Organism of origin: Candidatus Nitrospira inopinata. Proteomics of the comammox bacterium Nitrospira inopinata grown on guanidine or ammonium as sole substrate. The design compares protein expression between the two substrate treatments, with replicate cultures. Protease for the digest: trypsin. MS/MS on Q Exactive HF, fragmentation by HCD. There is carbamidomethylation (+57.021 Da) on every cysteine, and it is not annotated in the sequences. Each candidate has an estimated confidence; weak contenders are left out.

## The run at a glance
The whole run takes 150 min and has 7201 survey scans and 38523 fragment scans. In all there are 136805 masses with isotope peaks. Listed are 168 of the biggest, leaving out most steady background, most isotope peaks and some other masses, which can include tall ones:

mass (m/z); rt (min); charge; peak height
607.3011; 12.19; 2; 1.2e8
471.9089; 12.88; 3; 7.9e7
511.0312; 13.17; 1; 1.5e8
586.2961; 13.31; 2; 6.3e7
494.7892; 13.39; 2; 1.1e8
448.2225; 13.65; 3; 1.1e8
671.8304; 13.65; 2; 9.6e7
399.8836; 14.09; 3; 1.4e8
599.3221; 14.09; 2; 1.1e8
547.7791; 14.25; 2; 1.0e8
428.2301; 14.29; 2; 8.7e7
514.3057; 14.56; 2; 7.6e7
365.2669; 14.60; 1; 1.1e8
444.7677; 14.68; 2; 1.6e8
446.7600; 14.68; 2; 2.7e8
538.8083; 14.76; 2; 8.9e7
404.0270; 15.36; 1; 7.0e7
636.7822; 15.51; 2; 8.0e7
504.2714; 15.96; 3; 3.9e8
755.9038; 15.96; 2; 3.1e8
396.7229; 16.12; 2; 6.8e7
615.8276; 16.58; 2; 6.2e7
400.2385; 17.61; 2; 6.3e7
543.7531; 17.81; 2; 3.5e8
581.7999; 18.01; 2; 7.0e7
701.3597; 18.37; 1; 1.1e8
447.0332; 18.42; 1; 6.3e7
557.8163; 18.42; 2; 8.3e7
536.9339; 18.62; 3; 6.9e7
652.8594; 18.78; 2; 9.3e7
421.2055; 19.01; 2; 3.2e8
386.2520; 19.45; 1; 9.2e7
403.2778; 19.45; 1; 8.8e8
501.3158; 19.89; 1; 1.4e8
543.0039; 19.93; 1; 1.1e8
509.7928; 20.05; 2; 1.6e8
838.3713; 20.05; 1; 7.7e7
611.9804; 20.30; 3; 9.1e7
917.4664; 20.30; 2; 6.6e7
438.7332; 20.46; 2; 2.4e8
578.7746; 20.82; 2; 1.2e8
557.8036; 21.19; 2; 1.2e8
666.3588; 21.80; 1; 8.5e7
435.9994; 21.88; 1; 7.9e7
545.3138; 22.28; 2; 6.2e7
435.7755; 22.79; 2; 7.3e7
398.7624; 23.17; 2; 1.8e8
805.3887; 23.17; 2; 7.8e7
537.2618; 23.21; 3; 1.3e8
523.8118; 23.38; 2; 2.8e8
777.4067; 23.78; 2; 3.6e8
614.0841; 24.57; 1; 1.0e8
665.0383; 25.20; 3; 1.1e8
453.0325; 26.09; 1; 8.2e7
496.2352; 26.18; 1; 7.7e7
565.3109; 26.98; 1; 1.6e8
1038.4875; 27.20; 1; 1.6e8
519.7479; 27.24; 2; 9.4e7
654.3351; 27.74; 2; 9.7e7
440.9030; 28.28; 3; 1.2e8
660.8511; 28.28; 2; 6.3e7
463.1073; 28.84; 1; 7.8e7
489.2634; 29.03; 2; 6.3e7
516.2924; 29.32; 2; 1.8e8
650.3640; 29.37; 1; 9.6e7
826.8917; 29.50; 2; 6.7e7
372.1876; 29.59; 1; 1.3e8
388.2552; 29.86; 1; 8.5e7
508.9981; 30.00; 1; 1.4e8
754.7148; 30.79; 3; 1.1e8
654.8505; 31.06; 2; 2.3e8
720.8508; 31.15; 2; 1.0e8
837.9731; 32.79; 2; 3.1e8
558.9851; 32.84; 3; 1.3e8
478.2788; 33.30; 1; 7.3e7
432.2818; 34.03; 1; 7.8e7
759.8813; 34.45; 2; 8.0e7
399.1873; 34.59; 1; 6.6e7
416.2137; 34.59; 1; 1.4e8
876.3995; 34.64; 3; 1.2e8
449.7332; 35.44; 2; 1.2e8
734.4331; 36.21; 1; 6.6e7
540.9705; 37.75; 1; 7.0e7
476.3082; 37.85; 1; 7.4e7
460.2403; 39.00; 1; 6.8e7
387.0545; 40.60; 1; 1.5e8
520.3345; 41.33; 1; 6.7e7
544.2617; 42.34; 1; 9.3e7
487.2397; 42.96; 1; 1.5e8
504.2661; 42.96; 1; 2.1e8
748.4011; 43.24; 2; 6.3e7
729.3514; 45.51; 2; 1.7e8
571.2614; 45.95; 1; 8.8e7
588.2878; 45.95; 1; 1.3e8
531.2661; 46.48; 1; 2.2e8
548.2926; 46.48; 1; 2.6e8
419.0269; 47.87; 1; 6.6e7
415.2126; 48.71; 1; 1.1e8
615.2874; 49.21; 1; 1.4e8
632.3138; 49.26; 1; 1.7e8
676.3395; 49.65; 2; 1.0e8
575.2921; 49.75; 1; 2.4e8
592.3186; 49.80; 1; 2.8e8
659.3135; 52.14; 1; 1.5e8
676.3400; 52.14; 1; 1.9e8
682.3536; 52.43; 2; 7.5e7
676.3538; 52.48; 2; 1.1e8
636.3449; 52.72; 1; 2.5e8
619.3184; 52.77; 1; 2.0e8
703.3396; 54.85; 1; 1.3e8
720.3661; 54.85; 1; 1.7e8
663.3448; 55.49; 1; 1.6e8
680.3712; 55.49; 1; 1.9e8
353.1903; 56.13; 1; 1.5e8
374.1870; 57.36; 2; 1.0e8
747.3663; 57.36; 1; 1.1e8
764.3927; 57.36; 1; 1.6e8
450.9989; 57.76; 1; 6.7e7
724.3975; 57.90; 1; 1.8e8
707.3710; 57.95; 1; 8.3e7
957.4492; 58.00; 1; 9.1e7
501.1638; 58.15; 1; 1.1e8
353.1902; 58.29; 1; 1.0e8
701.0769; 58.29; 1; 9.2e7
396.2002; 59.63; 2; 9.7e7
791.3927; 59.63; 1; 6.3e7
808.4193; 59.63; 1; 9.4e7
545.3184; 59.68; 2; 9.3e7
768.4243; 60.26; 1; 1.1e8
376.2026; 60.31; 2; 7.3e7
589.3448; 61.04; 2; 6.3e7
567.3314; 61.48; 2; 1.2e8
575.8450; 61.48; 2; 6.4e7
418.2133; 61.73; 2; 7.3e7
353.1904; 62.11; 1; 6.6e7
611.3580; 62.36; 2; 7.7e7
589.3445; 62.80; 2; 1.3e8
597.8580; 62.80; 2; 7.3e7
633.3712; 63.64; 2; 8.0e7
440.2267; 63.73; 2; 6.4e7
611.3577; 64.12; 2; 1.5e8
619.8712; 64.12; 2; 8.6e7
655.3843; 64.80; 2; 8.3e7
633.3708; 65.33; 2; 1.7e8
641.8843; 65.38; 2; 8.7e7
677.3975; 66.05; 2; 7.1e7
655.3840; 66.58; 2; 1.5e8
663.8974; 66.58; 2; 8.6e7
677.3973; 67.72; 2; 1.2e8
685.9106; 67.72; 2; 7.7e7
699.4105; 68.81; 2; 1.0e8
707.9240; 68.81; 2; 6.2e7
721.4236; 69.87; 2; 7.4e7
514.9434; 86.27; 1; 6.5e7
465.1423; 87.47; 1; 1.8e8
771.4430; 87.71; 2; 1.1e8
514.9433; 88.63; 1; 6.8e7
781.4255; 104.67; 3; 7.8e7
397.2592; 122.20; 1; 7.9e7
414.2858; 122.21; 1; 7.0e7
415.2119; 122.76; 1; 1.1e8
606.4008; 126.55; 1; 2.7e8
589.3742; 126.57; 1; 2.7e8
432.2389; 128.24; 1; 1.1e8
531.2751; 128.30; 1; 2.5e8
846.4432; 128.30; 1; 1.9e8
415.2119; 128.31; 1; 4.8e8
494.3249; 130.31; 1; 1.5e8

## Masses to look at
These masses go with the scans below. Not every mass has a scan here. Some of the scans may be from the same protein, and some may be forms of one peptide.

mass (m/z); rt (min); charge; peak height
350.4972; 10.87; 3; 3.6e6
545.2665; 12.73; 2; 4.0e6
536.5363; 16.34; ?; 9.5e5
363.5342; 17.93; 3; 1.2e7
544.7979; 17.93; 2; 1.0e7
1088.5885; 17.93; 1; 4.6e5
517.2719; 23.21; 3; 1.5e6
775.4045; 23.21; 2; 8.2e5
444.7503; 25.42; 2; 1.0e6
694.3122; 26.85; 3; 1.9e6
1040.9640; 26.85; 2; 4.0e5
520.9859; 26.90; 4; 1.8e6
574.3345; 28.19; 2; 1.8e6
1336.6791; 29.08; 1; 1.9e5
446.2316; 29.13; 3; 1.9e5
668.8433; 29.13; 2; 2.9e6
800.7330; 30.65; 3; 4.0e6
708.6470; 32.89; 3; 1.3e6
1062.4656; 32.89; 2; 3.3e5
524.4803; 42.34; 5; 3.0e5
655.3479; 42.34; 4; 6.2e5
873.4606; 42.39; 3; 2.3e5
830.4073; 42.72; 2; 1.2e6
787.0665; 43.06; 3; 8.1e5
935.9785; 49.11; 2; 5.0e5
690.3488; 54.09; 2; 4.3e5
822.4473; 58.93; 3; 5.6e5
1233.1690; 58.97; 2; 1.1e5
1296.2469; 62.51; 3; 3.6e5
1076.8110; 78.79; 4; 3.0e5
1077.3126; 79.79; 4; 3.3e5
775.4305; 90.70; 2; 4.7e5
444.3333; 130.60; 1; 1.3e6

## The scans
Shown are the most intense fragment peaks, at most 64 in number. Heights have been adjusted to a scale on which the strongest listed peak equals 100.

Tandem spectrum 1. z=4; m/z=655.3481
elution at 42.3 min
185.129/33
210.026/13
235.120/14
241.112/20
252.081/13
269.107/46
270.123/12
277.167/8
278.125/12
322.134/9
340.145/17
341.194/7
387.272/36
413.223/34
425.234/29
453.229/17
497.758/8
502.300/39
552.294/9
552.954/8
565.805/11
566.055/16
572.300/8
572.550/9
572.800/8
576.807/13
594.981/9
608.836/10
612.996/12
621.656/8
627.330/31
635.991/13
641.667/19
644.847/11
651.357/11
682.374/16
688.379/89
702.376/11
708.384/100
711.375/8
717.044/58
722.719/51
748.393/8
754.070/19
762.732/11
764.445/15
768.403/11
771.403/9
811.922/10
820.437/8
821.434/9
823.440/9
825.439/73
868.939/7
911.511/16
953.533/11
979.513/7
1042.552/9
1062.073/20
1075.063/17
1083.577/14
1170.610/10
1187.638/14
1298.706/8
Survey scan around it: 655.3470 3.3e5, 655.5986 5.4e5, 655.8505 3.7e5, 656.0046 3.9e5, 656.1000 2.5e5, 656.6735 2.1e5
Hits:
1. IAMHPSRPNVLFMQK[+43.0058]HWDVLR, good, 90%
Annotation: 185.13 b2 | 340.15 int(AMH) | 341.19 int(PSR) | 387.27 y3 | 413.22 y6++ | 425.23 a4 | 453.23 b4 | 502.30 y4 | 552.29 b10++ | 608.84 b11++ | 651.36 int(PSRPNV) | 682.37 b12++ | 688.38 y5 | 722.72 y17+++ | 768.40 y18+++ | 811.92 b14++ | 825.44 y6 | 979.51 y7-NH3 | 1075.06 y17-NH3++ | 1083.58 y17++

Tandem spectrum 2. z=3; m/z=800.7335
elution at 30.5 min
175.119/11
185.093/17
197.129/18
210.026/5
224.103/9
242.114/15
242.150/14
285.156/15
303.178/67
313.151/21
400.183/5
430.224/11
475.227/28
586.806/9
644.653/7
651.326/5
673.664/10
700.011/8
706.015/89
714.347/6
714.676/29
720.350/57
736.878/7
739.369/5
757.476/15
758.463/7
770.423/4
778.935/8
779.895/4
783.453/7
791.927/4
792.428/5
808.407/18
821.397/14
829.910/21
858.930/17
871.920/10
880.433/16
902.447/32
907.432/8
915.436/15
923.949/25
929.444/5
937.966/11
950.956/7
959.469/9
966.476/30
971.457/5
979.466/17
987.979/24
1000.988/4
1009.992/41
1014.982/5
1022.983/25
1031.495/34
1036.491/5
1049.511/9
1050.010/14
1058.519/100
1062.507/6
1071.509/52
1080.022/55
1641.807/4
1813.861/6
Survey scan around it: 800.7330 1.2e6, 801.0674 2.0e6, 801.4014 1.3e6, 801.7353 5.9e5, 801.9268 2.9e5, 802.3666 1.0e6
Hits:
1. AAVPSGASTGEK[+43.0058]EAIELRDGDAGR, fair, 80%
2. [+43.0058]-AAVPSGASTGEKEAIELRDGDAGR, speculative, 5%
3. none of these, speculative, 15%
Annotation, assuming the first: 175.12 y1 | 185.09 int(PS) | 197.13 int(VP) | 224.10 int(PSG-H2O) | 242.11 int(PSG) | 242.15 b3 | 303.18 y3 | 313.15 int(PSGA) | 400.18 int(PSGAS) | 430.22 y8++ | 475.23 y5 | 586.81 y11++ | 651.33 y12++ | 720.35 y21+++ | 736.88 y13++ | 821.40 y15-NH3++ | 829.91 y15++ | 871.92 y16-NH3++ | 880.43 y16++ | 915.44 y17-NH3++ | 923.95 y17++ | 950.96 y18-NH3++ | 959.47 y18++ | 971.46 y9-NH3 | 979.47 y19-NH3++ | 987.98 y19++ | 1022.98 y20-NH3++ | 1031.50 y20++ | 1049.51 b21++ | 1050.01 b21++ iso1 | 1071.51 y21-NH3++ | 1080.02 y21++

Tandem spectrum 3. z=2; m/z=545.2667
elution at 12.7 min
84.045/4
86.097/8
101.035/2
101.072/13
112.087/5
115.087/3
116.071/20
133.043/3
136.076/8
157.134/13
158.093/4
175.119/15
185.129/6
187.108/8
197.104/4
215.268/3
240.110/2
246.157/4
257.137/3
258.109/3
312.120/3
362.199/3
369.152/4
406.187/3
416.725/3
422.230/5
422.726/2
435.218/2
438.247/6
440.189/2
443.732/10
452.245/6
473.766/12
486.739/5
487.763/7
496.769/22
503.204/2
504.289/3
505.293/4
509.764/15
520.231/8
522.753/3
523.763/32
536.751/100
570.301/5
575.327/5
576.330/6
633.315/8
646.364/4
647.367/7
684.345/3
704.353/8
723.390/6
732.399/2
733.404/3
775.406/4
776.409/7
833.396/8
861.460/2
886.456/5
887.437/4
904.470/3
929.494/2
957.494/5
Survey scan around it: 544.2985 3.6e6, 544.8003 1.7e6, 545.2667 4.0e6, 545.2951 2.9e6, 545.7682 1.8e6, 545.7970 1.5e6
Hits:
1. [+43.0058]-GREALNCAR, good, 85%
2. none of these, speculative, 15%
Annotation: 84.05 immonium E-H2O | 86.10 immonium L/I | 101.04 b1 | 112.09 immonium R-NH3 | 133.04 immonium C(cam) | 158.09 y1-NH3 | 175.12 y1 | 240.11 b2-NH3 | 246.16 y2 | 257.14 b2 | 369.15 b3-NH3 | 406.19 y3 | 440.19 b4-NH3 | 486.74 y8-NH3++ | 503.20 y4-NH3 | 520.23 y4 | 536.75 precursor-NH3++ | 570.30 b5 | 633.32 y5 | 684.35 b6 | 704.35 y6 | 833.40 y7

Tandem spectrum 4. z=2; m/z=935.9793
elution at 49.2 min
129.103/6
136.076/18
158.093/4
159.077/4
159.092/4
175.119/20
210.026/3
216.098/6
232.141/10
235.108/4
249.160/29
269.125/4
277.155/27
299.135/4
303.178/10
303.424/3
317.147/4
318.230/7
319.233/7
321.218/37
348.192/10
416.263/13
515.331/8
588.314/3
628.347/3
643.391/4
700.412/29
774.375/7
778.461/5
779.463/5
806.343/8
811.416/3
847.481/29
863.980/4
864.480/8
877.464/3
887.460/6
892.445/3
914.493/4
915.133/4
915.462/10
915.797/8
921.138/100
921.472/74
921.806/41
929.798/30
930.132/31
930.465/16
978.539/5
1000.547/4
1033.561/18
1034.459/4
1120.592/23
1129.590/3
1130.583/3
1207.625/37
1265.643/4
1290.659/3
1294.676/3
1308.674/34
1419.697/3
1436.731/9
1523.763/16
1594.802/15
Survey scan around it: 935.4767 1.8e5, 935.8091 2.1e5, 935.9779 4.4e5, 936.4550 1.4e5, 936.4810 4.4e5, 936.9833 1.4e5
Hits:
1. IYASQTSSWFGQVIQR, firm, 99%
Annotation: 136.08 immonium Y | 158.09 y1-NH3 | 159.08 int(AS) | 159.09 immonium W | 175.12 y1 | 216.10 int(SQ) | 235.11 int(YA) | 249.16 a2 | 277.16 b2 | 299.14 int(SQT-H2O) | 303.18 y2 | 317.15 int(SQT) | 348.19 b3 | 416.26 y3 | 515.33 y4 | 643.39 y5 | 700.41 y6 | 847.48 y7 | 1033.56 y8 | 1120.59 y9 | 1207.63 y10 | 1290.66 y11-H2O | 1308.67 y11 | 1419.70 y12-NH3 | 1436.73 y12 | 1523.76 y13 | 1594.80 y14

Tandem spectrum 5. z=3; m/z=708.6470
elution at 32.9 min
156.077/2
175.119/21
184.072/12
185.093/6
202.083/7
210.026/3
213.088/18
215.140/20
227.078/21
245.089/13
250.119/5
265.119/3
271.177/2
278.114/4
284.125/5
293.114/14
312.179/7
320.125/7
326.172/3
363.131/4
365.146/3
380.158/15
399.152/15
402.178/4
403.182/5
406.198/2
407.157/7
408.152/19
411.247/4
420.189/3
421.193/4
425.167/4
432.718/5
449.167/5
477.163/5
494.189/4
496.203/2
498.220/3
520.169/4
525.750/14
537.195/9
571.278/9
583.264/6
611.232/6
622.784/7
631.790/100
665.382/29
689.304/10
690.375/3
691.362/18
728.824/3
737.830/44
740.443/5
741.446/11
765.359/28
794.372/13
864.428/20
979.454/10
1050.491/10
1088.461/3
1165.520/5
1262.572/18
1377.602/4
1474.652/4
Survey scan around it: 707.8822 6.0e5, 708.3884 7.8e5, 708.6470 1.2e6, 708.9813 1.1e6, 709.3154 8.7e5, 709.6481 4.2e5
Hits:
1. [+43.0058]-SNYELPDPDADVGHCVHR, good, 90%
Annotation: 175.12 y1 | 185.09 int(PD-CO) | 213.09 int(PD) | 227.08 b2-H2O | 245.09 b2 | 250.12 int(NY-CO) | 265.12 int(YE-CO) | 278.11 int(NY) | 284.13 int(PDA) | 293.11 int(YE) | 312.18 y2 | 326.17 int(LPD) | 380.16 a3 | 399.15 int(DPDA) | 406.20 int(YEL) | 407.16 int(NYE) | 408.15 b3 | 411.25 y3 | 425.17 int(PDPD) | 432.72 y7++ | 496.20 int(PDPDA) | 498.22 int(PDADV) | 520.17 b4-NH3 | 525.75 y9++ | 537.20 b4 | 571.28 y4 | 583.26 y10++ | 611.23 int(PDPDAD) | 622.78 y11-H2O++ | 631.79 y11++ | 689.30 y12++ | 728.82 y13-H2O++ | 737.83 y13++ | 765.36 y6 | 794.37 y14++ | 864.43 y7 | 979.45 y8 | 1050.49 y9 | 1165.52 y10 | 1262.57 y11 | 1377.60 y12 | 1474.65 y13

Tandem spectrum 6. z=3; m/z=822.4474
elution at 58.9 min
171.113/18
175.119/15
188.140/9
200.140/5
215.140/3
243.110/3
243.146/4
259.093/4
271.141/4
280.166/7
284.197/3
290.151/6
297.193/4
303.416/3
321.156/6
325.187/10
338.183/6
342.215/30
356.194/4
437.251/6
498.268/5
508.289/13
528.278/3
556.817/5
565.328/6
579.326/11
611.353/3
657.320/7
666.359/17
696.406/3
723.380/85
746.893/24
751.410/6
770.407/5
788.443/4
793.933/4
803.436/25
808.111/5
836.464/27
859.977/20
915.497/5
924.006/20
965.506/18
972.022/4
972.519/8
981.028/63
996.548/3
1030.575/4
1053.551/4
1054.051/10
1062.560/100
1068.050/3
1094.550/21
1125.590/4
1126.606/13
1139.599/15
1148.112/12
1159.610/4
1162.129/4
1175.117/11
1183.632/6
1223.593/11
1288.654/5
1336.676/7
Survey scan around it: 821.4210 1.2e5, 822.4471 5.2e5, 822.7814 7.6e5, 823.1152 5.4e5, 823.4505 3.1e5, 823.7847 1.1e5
Hits:
1. VAK[+43.0058]YNQLLRIEEELGSAAVYR, good, 90%
Annotation: 171.11 b2 | 175.12 y1 | 243.11 int(NQ) | 243.15 int(AK[+43.0058]) | 259.09 int(EE) | 321.16 y2-NH3 | 325.19 b3-NH3 | 338.18 y2 | 342.22 b3 | 356.19 int(NQL) | 437.25 y3 | 508.29 y4 | 528.28 int(RIEE) | 556.82 b9-NH3++ | 565.33 b9++ | 579.33 y5 | 666.36 y6 | 723.38 y7 | 746.89 y13++ | 803.44 y14++ | 836.46 y8 | 859.98 y15++ | 915.50 y16-NH3++ | 924.01 y16++ | 965.51 y9 | 972.02 y17-H2O++ | 972.52 y17-NH3++ | 981.03 y17++ | 1053.55 y18-H2O++ | 1054.05 y18-NH3++ | 1062.56 y18++ | 1094.55 y10 | 1139.60 y19-NH3++ | 1148.11 y19++ | 1175.12 y20-NH3++ | 1183.63 y20++ | 1223.59 y11 | 1336.68 y12

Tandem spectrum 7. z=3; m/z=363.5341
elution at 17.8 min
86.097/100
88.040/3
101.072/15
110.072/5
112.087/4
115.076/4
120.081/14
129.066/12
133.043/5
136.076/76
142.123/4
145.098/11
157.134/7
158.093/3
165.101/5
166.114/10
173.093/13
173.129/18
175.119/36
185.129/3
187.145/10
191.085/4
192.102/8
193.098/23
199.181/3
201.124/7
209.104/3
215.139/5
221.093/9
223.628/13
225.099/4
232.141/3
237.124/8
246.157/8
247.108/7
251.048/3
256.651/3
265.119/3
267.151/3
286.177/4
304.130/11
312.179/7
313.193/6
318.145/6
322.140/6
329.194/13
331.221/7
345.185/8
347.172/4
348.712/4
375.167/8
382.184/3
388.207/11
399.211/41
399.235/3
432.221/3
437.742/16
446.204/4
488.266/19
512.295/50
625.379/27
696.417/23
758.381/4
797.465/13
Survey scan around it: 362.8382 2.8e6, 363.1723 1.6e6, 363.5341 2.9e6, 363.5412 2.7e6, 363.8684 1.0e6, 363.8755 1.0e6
Hits:
1. AGYTAIISHR, firm, 99%
Annotation: 86.10 immonium L/I | 101.07 a2 | 110.07 immonium H | 112.09 immonium R-NH3 | 129.07 b2 | 136.08 immonium Y | 145.10 int(TA-CO) | 157.13 int(AI-CO) | 158.09 y1-NH3 | 173.09 int(TA) | 173.13 int(IS-CO) | 175.12 y1 | 185.13 int(AI) | 193.10 int(GY-CO) | 201.12 int(IS) | 221.09 int(GY) | 225.10 int(SH) | 237.12 int(YT-CO) | 247.11 int(YT-H2O) | 256.65 y4++ | 265.12 int(YT) | 286.18 int(TAI) | 304.13 int(GYT-H2O) | 312.18 y2 | 313.19 y5++ | 322.14 int(GYT) | 348.71 y6++ | 375.17 b4-H2O | 382.18 y3-NH3 | 399.21 y3 | 399.24 y7++ | 446.20 b5-H2O | 512.30 y4 | 625.38 y5 | 696.42 y6 | 797.47 y7

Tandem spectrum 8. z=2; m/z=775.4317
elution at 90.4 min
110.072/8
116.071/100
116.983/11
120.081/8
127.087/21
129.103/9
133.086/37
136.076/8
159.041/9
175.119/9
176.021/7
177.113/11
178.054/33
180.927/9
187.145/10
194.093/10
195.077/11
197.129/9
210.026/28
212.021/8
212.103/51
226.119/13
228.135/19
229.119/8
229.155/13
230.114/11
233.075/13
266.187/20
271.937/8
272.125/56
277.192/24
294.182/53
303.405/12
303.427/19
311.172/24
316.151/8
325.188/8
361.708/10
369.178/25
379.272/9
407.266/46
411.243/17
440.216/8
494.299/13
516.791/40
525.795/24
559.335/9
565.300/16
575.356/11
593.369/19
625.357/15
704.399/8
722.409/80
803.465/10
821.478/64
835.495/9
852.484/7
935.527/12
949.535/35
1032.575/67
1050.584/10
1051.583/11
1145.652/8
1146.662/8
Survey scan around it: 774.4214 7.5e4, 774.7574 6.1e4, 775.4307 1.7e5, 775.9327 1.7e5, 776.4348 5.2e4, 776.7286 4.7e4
Hits:
1. [+43.0058]-DLPPVLSVEVQTLP, speculative, 30%
2. none of these, fair, 70%
Annotation: 116.07 y1 | 159.04 b1 | 229.16 y2 | 272.13 b2 | 369.18 b3 | 565.30 b5

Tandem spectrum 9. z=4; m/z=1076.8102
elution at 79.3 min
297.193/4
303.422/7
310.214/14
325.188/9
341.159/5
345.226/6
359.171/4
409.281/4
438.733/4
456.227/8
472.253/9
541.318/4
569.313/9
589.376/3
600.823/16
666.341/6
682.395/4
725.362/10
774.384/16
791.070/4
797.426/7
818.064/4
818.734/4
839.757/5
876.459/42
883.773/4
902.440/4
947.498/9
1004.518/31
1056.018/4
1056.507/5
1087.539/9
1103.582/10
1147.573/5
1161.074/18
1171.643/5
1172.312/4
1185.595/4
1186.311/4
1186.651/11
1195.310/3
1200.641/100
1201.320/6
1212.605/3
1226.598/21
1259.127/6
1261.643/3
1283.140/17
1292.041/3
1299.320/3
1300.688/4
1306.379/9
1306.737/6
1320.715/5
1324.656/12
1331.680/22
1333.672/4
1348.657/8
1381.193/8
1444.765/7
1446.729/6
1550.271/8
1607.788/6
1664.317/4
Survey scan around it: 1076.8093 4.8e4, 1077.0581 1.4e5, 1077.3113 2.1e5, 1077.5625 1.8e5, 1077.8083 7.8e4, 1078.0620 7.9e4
Hits:
1. VLPVPLMNIIN[+0.9840]GGAHADNRLDLQEFMIMPVGAPTFGEGLR, fair, 80%
2. none of these, speculative, 20%
Annotation: 310.21 b3 | 325.19 int(PVGA) | 345.23 y3 | 409.28 b4 | 438.73 y8++ | 456.23 int(PLMN) | 569.31 int(PLMNI) | 600.82 y12++ | 666.34 y13++ | 682.40 int(PLMNII) | 876.46 y8 | 947.50 y9 | 1004.52 y10 | 1103.58 y11 | 1147.57 y32+++ | 1185.60 y33+++ | 1200.64 y12 | 1299.32 y36+++ | 1331.68 y13 | 1444.77 y14 | 1550.27 y29++ | 1607.79 y30++ | 1664.32 y31++

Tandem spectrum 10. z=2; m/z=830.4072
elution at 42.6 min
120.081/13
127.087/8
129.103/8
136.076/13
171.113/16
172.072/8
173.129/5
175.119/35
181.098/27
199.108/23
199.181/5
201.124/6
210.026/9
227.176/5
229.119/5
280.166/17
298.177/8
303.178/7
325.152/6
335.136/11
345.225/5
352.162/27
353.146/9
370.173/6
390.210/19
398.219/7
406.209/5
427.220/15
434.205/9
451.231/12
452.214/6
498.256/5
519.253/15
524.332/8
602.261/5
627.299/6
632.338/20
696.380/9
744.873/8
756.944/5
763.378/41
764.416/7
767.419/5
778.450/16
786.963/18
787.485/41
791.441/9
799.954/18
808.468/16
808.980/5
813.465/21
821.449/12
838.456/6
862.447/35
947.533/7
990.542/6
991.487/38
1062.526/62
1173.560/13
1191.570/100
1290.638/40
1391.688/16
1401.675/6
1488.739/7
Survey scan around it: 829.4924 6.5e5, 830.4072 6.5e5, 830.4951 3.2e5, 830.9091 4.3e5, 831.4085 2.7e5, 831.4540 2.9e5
Hits:
1. GNPTVEAEVMLESGAR, firm, 99%
Annotation: 171.11 int(PT-CO) | 172.07 b2 | 173.13 int(TV-CO) | 175.12 y1 | 181.10 int(PT-H2O) | 199.11 int(PT) | 201.12 int(TV) | 229.12 int(VE) | 280.17 int(PTV-H2O) | 298.18 int(PTV) | 303.18 y3 | 352.16 b4-H2O | 353.15 b4-NH3 | 370.17 b4 | 390.21 y4 | 427.22 int(PTVE) | 451.23 b5-H2O | 452.21 b5-NH3 | 498.26 int(PTVEA) | 519.25 y5 | 627.30 int(PTVEAE) | 632.34 y6 | 744.87 y14++ | 763.38 y7 | 862.45 y8 | 991.49 y9 | 1062.53 y10 | 1173.56 y11-H2O | 1191.57 y11 | 1290.64 y12 | 1391.69 y13 | 1488.74 y14

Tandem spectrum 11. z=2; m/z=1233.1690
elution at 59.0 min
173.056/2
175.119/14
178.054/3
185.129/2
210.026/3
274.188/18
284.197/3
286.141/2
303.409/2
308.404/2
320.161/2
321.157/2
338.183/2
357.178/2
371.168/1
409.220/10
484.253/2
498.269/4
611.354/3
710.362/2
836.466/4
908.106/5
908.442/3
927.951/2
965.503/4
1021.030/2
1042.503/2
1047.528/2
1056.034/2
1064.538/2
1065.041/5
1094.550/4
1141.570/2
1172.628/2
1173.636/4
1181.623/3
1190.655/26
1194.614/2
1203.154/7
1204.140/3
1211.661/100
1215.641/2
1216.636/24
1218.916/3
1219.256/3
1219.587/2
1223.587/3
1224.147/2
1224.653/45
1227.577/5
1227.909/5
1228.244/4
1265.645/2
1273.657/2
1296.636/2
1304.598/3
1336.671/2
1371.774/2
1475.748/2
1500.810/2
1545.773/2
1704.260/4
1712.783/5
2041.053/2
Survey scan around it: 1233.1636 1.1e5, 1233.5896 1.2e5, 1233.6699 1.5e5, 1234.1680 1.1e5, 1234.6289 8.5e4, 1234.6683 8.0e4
Hits:
1. [+43.0058]-VAKYNQLLRIEEELGSAAVYR, speculative, 30%
2. VAK[+43.0058]YNQLLRIEEELGSAAVYR, speculative, 5%
3. none of these, fair, 65%
Annotation, assuming the first: 175.12 y1 | 321.16 y2-NH3 | 338.18 y2 | 836.47 y8 | 965.50 y9 | 1094.55 y10 | 1223.59 y11 | 1224.15 precursor-H2O++ | 1224.65 precursor-NH3++ | 1336.67 y12 | 1371.77 b11 | 1475.75 y13-NH3 | 1500.81 b12

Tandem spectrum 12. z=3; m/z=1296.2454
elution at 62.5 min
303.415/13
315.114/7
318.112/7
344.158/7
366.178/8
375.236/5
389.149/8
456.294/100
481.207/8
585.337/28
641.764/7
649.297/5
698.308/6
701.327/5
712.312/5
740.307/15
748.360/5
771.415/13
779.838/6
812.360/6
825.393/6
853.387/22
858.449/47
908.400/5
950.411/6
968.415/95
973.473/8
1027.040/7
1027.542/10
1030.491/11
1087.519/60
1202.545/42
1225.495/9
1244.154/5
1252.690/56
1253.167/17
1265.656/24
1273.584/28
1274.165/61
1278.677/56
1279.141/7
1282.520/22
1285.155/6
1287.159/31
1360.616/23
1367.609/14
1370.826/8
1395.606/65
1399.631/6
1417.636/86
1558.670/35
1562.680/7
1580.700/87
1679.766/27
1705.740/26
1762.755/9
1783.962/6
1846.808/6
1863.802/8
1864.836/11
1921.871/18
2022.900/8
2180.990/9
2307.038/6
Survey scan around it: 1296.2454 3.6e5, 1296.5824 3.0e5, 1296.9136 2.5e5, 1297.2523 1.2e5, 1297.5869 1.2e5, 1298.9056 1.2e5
Hits:
1. DAMAVDHLDPCGIYFGTTGGQVYGSADGGDSWEPIAR picked at isotope +1, firm, 99%
Annotation: 315.11 int(PCG) | 318.11 b3 | 344.16 int(TGGQ) | 366.18 int(DHL) | 389.15 b4 | 456.29 y4 | 481.21 int(DHLD) | 585.34 y5 | 641.76 b12++ | 698.31 b13++ | 712.31 a7 | 740.31 b7 | 771.42 y6 | 779.84 b14++ | 825.39 a8 | 853.39 b8 | 858.45 y7 | 950.41 b9-H2O | 968.42 b9 | 973.47 y8 | 1030.49 y9 | 1087.52 y10 | 1202.55 y11 | 1225.50 b11 | 1273.58 y12 | 1282.52 b12 | 1360.62 y13 | 1367.61 a13 | 1395.61 b13 | 1399.63 y14-H2O | 1417.64 y14 | 1558.67 b14 | 1562.68 y15-H2O | 1580.70 y15 | 1679.77 y16 | 1705.74 b15 | 1762.76 b16 | 1863.80 b17 | 1864.84 y18 | 1921.87 y19 | 2180.99 y22

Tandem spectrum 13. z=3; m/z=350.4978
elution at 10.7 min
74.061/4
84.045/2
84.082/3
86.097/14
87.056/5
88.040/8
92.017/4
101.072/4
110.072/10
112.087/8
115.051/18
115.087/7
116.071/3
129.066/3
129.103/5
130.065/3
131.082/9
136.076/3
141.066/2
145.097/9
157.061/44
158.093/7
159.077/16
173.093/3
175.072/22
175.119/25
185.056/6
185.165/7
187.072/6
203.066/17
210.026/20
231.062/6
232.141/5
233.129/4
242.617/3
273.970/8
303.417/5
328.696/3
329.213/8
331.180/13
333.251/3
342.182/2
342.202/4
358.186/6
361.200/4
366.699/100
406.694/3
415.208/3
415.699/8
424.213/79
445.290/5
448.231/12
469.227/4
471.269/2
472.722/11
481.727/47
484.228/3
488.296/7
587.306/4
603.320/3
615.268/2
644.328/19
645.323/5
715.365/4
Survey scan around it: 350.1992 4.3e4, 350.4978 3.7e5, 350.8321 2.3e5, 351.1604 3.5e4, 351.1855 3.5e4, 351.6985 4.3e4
Hits:
1. SDDAGRSWR, firm, 99%
Annotation: 88.04 immonium D | 101.07 int(AG-CO) | 112.09 immonium R-NH3 | 129.07 int(AG) | 158.09 y1-NH3 | 159.08 int(DA-CO) | 175.07 a2 | 175.12 y1 | 185.06 b2-H2O | 187.07 int(DA) | 203.07 b2 | 231.06 int(DD) | 331.18 y5++ | 358.19 y6-NH3++ | 361.20 y2 | 366.70 y6++ | 415.21 y7-H2O++ | 415.70 y7-NH3++ | 424.21 y7++ | 448.23 y3 | 472.72 y8-H2O++ | 481.73 y8++ | 587.31 y4-NH3 | 644.33 y5-NH3 | 715.37 y6-NH3

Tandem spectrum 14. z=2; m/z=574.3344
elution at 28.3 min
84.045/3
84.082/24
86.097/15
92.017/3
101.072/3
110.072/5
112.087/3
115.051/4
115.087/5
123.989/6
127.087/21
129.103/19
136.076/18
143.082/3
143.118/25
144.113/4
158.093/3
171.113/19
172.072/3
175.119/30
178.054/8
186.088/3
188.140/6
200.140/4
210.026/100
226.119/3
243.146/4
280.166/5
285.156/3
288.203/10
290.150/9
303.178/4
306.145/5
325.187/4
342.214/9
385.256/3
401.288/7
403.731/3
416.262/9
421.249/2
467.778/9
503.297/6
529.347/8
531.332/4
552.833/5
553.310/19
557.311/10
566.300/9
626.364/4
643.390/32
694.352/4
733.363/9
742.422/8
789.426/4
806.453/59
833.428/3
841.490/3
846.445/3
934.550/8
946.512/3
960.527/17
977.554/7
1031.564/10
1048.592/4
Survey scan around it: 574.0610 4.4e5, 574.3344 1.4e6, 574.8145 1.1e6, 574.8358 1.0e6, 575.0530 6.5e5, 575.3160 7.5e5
Against scan 6, this peptide measures about 1317.67 Da lighter. Recurring here: scan 6's b2, b3 and y1. Moved by the same mass, divided by the ion's charge: that scan's y18++ to 403.73 (y6++ here).
Hits:
1. VAK[+43.0058]YNQLLR, good, 85%
2. none of these, speculative, 15%
Annotation: 84.05 immonium Q-NH3 | 86.10 immonium L/I | 101.07 immonium Q | 112.09 immonium R-NH3 | 136.08 immonium Y | 143.12 a2 | 158.09 y1-NH3 | 171.11 b2 | 175.12 y1 | 243.15 int(AK[+43.0058]) | 288.20 y2 | 325.19 b3-NH3 | 342.21 b3 | 401.29 y3 | 403.73 y6++ | 529.35 y4 | 626.36 y5-NH3 | 643.39 y5 | 789.43 y6-NH3 | 806.45 y6 | 960.53 y7-NH3 | 977.55 y7 | 1031.56 y8-NH3 | 1048.59 y8

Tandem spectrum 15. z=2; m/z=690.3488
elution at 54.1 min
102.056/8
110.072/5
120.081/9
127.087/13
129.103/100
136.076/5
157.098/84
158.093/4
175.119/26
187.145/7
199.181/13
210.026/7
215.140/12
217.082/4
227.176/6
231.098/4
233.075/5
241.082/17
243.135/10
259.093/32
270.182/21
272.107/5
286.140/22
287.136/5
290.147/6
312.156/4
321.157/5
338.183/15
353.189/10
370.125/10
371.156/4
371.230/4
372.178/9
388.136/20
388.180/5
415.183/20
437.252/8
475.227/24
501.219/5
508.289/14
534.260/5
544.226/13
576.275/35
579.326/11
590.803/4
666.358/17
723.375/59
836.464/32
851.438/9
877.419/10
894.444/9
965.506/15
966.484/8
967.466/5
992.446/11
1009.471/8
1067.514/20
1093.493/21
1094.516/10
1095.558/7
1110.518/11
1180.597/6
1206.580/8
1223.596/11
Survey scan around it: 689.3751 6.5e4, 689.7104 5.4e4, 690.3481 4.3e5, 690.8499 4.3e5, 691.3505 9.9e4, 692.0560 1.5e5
Against scan 6, the neutral mass is about 1085.64 Da lighter. The peaks in common include scan 6's y3, y4, y5, y6, y7, y8, y9 and y11.
Hits:
1. [+43.0058]-IEEELGSAAVYR, good, 90%
Annotation: 102.06 immonium E | 129.10 a1 | 136.08 immonium Y | 157.10 b1 | 158.09 y1-NH3 | 175.12 y1 | 215.14 int(EL-CO) | 231.10 int(EE-CO) | 241.08 int(EE-H2O) | 243.14 int(EL) | 259.09 int(EE) | 286.14 b2 | 287.14 int(GSAA) | 321.16 y2-NH3 | 338.18 y2 | 353.19 y7-H2O++ | 370.13 int(EEE-H2O) | 372.18 int(EEL) | 388.14 int(EEE) | 415.18 b3 | 437.25 y3 | 501.22 int(EEEL) | 508.29 y4 | 544.23 b4 | 579.33 y5 | 666.36 y6 | 723.38 y7 | 836.46 y8 | 965.51 y9 | 1223.60 y11

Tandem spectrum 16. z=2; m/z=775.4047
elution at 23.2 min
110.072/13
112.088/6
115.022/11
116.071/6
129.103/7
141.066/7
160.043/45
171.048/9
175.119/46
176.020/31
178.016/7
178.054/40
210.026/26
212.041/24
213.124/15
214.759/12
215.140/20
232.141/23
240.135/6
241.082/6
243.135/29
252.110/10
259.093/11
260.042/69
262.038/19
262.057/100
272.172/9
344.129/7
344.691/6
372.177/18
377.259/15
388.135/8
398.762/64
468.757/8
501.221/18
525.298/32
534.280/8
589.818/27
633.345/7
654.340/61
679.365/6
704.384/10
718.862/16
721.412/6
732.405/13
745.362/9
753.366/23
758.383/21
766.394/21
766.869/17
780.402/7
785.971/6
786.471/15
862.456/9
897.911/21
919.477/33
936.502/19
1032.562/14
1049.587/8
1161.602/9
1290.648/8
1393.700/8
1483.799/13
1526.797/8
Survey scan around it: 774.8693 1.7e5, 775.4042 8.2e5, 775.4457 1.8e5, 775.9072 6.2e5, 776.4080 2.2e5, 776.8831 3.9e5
Hits:
1. IEEELGSAAVYRGR, firm, 99%
Annotation: 112.09 immonium R-NH3 | 175.12 y1 | 215.14 a2 | 232.14 y2 | 243.14 b2 | 372.18 b3 | 388.14 int(EEE) | 468.76 y9++ | 501.22 b4 | 525.30 y10++ | 534.28 y4-NH3 | 589.82 y11++ | 633.35 y5-NH3 | 654.34 y12++ | 704.38 y6-NH3 | 718.86 y13++ | 721.41 y6 | 766.39 precursor-H2O++ | 862.46 y8-NH3 | 919.48 y9-NH3 | 936.50 y9 | 1032.56 y10-NH3 | 1049.59 y10 | 1161.60 y11-NH3 | 1290.65 y12-NH3

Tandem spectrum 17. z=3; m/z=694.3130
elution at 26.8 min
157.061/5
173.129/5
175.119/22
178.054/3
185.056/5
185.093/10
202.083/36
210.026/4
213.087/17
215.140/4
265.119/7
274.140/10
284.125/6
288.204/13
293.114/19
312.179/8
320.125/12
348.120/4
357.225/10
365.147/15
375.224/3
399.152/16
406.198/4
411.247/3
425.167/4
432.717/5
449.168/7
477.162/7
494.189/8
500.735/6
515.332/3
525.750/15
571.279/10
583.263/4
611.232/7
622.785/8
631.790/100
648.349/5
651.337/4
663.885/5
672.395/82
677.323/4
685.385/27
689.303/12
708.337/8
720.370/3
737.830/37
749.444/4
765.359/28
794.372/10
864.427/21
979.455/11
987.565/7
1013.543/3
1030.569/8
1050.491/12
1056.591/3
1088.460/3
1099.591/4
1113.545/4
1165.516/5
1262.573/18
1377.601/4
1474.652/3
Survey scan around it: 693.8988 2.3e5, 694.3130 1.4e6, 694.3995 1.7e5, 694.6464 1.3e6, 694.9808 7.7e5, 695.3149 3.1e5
Against scan 5, this peptide measures about 43.00 Da lighter. The peaks in common include scan 5's y10++, y11, y11++, y12, y12++, y13, y13++ and y14++. Moved by the same mass: scan 5's b2 to 202.08, b3 to 365.15, b4 to 494.19.
Hits:
1. SNYELPDPDADVGHCVHR, firm, 99%
Annotation: 175.12 y1 | 185.06 b2-NH3 | 185.09 int(PD-CO) | 202.08 b2 | 213.09 int(PD) | 265.12 int(YE-CO) | 284.13 int(PDA) | 293.11 int(YE) | 312.18 y2 | 348.12 b3-NH3 | 365.15 b3 | 399.15 int(DPDA) | 406.20 int(YEL) | 411.25 y3 | 425.17 int(PDPD) | 432.72 y7++ | 477.16 b4-NH3 | 494.19 b4 | 525.75 y9++ | 571.28 y4 | 583.26 y10++ | 611.23 int(PDPDAD) | 622.79 y11-H2O++ | 631.79 y11++ | 689.30 y12++ | 708.34 y5 | 737.83 y13++ | 765.36 y6 | 794.37 y14++ | 864.43 y7 | 979.46 y8 | 1050.49 y9 | 1165.52 y10 | 1262.57 y11 | 1377.60 y12 | 1474.65 y13

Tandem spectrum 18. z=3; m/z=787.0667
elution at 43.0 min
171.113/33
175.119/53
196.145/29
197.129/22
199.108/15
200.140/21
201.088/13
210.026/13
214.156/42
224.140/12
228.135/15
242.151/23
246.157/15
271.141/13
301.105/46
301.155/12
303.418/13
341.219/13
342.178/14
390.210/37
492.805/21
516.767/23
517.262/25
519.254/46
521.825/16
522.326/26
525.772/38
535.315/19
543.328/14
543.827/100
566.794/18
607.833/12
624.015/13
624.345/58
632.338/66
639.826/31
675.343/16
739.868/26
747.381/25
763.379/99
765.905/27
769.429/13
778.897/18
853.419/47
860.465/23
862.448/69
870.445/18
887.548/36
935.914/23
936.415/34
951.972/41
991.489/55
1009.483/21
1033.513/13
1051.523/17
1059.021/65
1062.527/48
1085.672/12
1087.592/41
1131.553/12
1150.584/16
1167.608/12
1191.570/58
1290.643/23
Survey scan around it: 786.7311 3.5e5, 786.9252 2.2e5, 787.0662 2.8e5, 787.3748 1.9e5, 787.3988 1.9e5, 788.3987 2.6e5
Hits:
1. QIVDSRGNPTVEAEVMLESGAR picked at isotope +1, firm, 99%
Annotation: 171.11 int(PT-CO) | 175.12 y1 | 199.11 int(PT) | 201.09 int(EA) | 214.16 a2 | 224.14 b2-H2O | 242.15 b2 | 246.16 y2 | 341.22 b3 | 390.21 y4 | 519.25 y5 | 525.77 b10-H2O++ | 632.34 y6 | 639.83 b12-H2O++ | 675.34 b13-H2O++ | 739.87 b14-H2O++ | 763.38 y7 | 853.42 b8-NH3 | 862.45 y8 | 870.45 b8 | 951.97 y18++ | 991.49 y9 | 1009.48 y19++ | 1051.52 b10-NH3 | 1059.02 y20++ | 1062.53 y10 | 1150.58 b11-NH3 | 1167.61 b11 | 1191.57 y11 | 1290.64 y12

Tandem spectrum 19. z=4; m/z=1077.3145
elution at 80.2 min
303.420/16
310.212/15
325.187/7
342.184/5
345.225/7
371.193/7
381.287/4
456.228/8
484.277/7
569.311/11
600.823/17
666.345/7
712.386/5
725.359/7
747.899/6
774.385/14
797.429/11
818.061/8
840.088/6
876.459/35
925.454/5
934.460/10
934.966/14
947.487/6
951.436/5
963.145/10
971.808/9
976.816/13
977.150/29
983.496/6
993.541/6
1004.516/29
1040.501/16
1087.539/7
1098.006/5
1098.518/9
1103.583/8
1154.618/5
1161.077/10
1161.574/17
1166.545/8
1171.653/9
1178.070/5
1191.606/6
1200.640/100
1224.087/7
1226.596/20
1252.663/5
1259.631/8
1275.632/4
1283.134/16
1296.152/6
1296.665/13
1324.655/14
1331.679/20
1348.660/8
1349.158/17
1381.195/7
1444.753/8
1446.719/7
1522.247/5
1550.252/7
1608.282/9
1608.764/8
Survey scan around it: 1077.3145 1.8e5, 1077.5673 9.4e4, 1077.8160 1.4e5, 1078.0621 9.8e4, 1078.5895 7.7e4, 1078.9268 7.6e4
Hits:
1. VLPVPLMNIIN[+0.9840]GGAHADNRLDLQEFMIMPVGAPTFGEGLR picked at isotope +2, tentative, 40%
2. VLPVPLMNIINGGAHADNRLDLQEFMIMPVGAPTFGEGLR picked at isotope +3, speculative, 25%
3. VLPVPLMN[+0.9840]IINGGAHADNRLDLQEFMIMPVGAPTFGEGLR picked at isotope +2, speculative, 10%
4. VLPVPLMNIINGGAHADN[+0.9840]RLDLQEFMIMPVGAPTFGEGLR picked at isotope +2, speculative, 10%
5. none of these, speculative, 15%
Annotation, assuming the first: 310.21 b3 | 325.19 int(PVGA) | 342.18 int(PLM) | 345.23 y3 | 371.19 int(LQE) | 456.23 int(PLMN) | 569.31 int(PLMNI) | 600.82 y12++ | 666.35 y13++ | 876.46 y8 | 947.49 y9 | 1004.52 y10 | 1103.58 y11 | 1154.62 b22-NH3++ | 1161.08 y21++ | 1161.57 y21++ iso1 | 1200.64 y12 | 1296.15 y23++ | 1296.67 y23++ iso1 | 1331.68 y13 | 1444.75 y14 | 1550.25 y29++

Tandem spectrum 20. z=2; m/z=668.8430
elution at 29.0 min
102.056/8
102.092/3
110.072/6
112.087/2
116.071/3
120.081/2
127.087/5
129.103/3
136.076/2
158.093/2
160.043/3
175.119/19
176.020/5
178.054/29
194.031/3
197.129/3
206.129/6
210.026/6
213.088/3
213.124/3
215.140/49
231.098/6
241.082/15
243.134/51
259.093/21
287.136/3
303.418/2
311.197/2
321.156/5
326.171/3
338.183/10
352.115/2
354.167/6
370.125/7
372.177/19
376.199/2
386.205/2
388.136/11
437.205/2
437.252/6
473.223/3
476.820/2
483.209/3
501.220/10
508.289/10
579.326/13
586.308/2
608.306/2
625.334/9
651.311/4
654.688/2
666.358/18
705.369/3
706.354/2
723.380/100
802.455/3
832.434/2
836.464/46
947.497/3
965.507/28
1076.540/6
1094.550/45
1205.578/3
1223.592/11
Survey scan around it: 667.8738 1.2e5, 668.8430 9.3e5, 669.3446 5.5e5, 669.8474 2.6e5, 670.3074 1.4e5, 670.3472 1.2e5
Relative to scan 15, the neutral mass is about 43.01 Da lighter. Shared peaks include that scan's y3, y4, y5, y6, y7, y8, y9 and y11. Shifted by that mass: scan 15's b2 to 243.13, b3 to 372.18, b4 to 501.22.
Hits:
1. IEEELGSAAVYR, firm, 99%
Annotation: 102.06 immonium E | 112.09 immonium R-NH3 | 136.08 immonium Y | 158.09 y1-NH3 | 175.12 y1 | 215.14 a2 | 231.10 int(EE-CO) | 241.08 int(EE-H2O) | 243.13 b2 | 259.09 int(EE) | 287.14 int(GSAA) | 321.16 y2-NH3 | 338.18 y2 | 354.17 b3-H2O | 370.13 int(EEE-H2O) | 372.18 b3 | 388.14 int(EEE) | 437.25 y3 | 473.22 a4 | 483.21 b4-H2O | 501.22 b4 | 508.29 y4 | 579.33 y5 | 666.36 y6 | 705.37 y7-H2O | 706.35 y7-NH3 | 723.38 y7 | 836.46 y8 | 947.50 y9-H2O | 965.51 y9 | 1076.54 y10-H2O | 1094.55 y10 | 1205.58 y11-H2O | 1223.59 y11

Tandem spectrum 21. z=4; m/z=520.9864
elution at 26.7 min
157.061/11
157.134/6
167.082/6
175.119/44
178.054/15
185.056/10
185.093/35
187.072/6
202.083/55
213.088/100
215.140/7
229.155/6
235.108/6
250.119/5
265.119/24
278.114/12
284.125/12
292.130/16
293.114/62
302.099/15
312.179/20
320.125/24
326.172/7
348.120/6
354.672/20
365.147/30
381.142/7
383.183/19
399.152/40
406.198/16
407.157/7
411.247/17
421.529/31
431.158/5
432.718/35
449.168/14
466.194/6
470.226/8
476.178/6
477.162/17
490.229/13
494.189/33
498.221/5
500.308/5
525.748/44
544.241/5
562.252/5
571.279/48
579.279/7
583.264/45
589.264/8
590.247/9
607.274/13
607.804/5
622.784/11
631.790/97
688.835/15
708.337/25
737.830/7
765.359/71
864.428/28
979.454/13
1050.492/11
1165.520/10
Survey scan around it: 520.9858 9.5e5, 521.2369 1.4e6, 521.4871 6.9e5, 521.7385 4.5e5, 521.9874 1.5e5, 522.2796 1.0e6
Same neutral mass as scan 17, at another charge and at about the same time. The peaks in common include that scan's y7++, y8, y9, y9++, y10, y10++, y11++ and y13++.
Hits:
1. SNYELPDPDADVGHCVHR, firm, 99%
Annotation: 175.12 y1 | 185.06 b2-NH3 | 185.09 int(PD-CO) | 187.07 int(DA) | 202.08 b2 | 213.09 int(PD) | 250.12 int(NY-CO) | 265.12 int(YE-CO) | 278.11 int(NY) | 284.13 int(PDA) | 293.11 int(YE) | 302.10 int(DAD) | 312.18 y2 | 326.17 int(LPD) | 348.12 b3-NH3 | 354.67 y5++ | 365.15 b3 | 383.18 y6++ | 399.15 int(DPDA) | 406.20 int(YEL) | 407.16 int(NYE) | 411.25 y3 | 421.53 y11+++ | 432.72 y7++ | 466.19 a4 | 476.18 b4-H2O | 477.16 b4-NH3 | 490.23 y8++ | 494.19 b4 | 498.22 int(PDADV) | 525.75 y9++ | 571.28 y4 | 579.28 a5 | 583.26 y10++ | 589.26 b5-H2O | 590.25 b5-NH3 | 607.27 b5 | 622.78 y11-H2O++ | 631.79 y11++ | 708.34 y5 | 737.83 y13++ | 765.36 y6 | 864.43 y7 | 979.45 y8 | 1050.49 y9 | 1165.52 y10

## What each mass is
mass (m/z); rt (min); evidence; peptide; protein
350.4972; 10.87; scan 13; SDDAGRSWR; Exo-alpha-sialidase (A0A0S4KTI6)
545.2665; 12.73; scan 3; [+43.0058]-GREALNCAR; eno
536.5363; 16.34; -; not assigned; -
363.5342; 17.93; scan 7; AGYTAIISHR; eno
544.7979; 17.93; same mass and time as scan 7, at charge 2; AGYTAIISHR; eno
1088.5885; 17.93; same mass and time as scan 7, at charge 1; AGYTAIISHR; eno
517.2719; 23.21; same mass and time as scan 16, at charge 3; IEEELGSAAVYRGR; eno
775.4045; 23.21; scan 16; IEEELGSAAVYRGR; eno
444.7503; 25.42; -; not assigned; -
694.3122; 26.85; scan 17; SNYELPDPDADVGHCVHR; Exo-alpha-sialidase (A0A0S4KTI6)
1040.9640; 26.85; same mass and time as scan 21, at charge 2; SNYELPDPDADVGHCVHR; Exo-alpha-sialidase (A0A0S4KTI6)
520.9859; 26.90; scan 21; SNYELPDPDADVGHCVHR; Exo-alpha-sialidase (A0A0S4KTI6)
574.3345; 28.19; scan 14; VAK[+43.0058]YNQLLR; eno
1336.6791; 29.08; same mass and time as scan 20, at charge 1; IEEELGSAAVYR; eno
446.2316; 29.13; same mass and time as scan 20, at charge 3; IEEELGSAAVYR; eno
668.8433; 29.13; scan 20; IEEELGSAAVYR; eno
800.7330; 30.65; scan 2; AAVPSGASTGEK[+43.0058]EAIELRDGDAGR (site uncertain); eno
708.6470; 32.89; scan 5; [+43.0058]-SNYELPDPDADVGHCVHR; Exo-alpha-sialidase (A0A0S4KTI6)
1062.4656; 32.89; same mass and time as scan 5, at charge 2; [+43.0058]-SNYELPDPDADVGHCVHR; Exo-alpha-sialidase (A0A0S4KTI6)
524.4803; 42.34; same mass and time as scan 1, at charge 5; IAMHPSRPNVLFMQK[+43.0058]HWDVLR; Exo-alpha-sialidase (A0A0S4KTI6)
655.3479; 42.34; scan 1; IAMHPSRPNVLFMQK[+43.0058]HWDVLR; Exo-alpha-sialidase (A0A0S4KTI6)
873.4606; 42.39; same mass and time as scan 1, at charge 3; IAMHPSRPNVLFMQK[+43.0058]HWDVLR; Exo-alpha-sialidase (A0A0S4KTI6)
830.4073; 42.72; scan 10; GNPTVEAEVMLESGAR; eno
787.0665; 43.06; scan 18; QIVDSRGNPTVEAEVMLESGAR picked at isotope +1; eno
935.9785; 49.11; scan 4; IYASQTSSWFGQVIQR; Exo-alpha-sialidase (A0A0S4KTI6)
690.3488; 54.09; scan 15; [+43.0058]-IEEELGSAAVYR; eno
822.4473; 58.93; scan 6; VAK[+43.0058]YNQLLRIEEELGSAAVYR; eno
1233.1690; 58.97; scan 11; [+43.0058]-VAKYNQLLRIEEELGSAAVYR (only a guess); eno, if the peptide is right
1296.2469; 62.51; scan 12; DAMAVDHLDPCGIYFGTTGGQVYGSADGGDSWEPIAR picked at isotope +1; Exo-alpha-sialidase (A0A0S4KTI6)
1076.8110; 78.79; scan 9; VLPVPLMNIIN[+0.9840]GGAHADNRLDLQEFMIMPVGAPTFGEGLR (uncertain); eno, if the peptide is right
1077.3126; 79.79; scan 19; VLPVPLMNIIN[+0.9840]GGAHADNRLDLQEFMIMPVGAPTFGEGLR picked at isotope +2 (uncertain); eno
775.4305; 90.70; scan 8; [+43.0058]-DLPPVLSVEVQTLP (only a guess); Exo-alpha-sialidase (A0A0S4KTI6), if the peptide is right
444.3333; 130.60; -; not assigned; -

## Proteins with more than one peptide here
- Scans 1, 4, 5, 12, 13, 17 and 21: 5 peptides of Exo-alpha-sialidase (NITINOP_1529, A0A0S4KTI6, Candidatus Nitrospira). These scans cover residues 51-66, 224-271 and 344-380 of its 394 residues. Scan 8 may belong here too.
- Scans 2, 3, 6, 7, 10, 14, 15, 16, 18, 19 and 20: 10 peptides of Enolase (eno, A0A0S4L042, Candidatus Nitrospira). These scans cover residues 11-32, 35-58, 141-180, 358-367 and 399-428 of its 428 residues. Scans 9 and 11 may belong here too.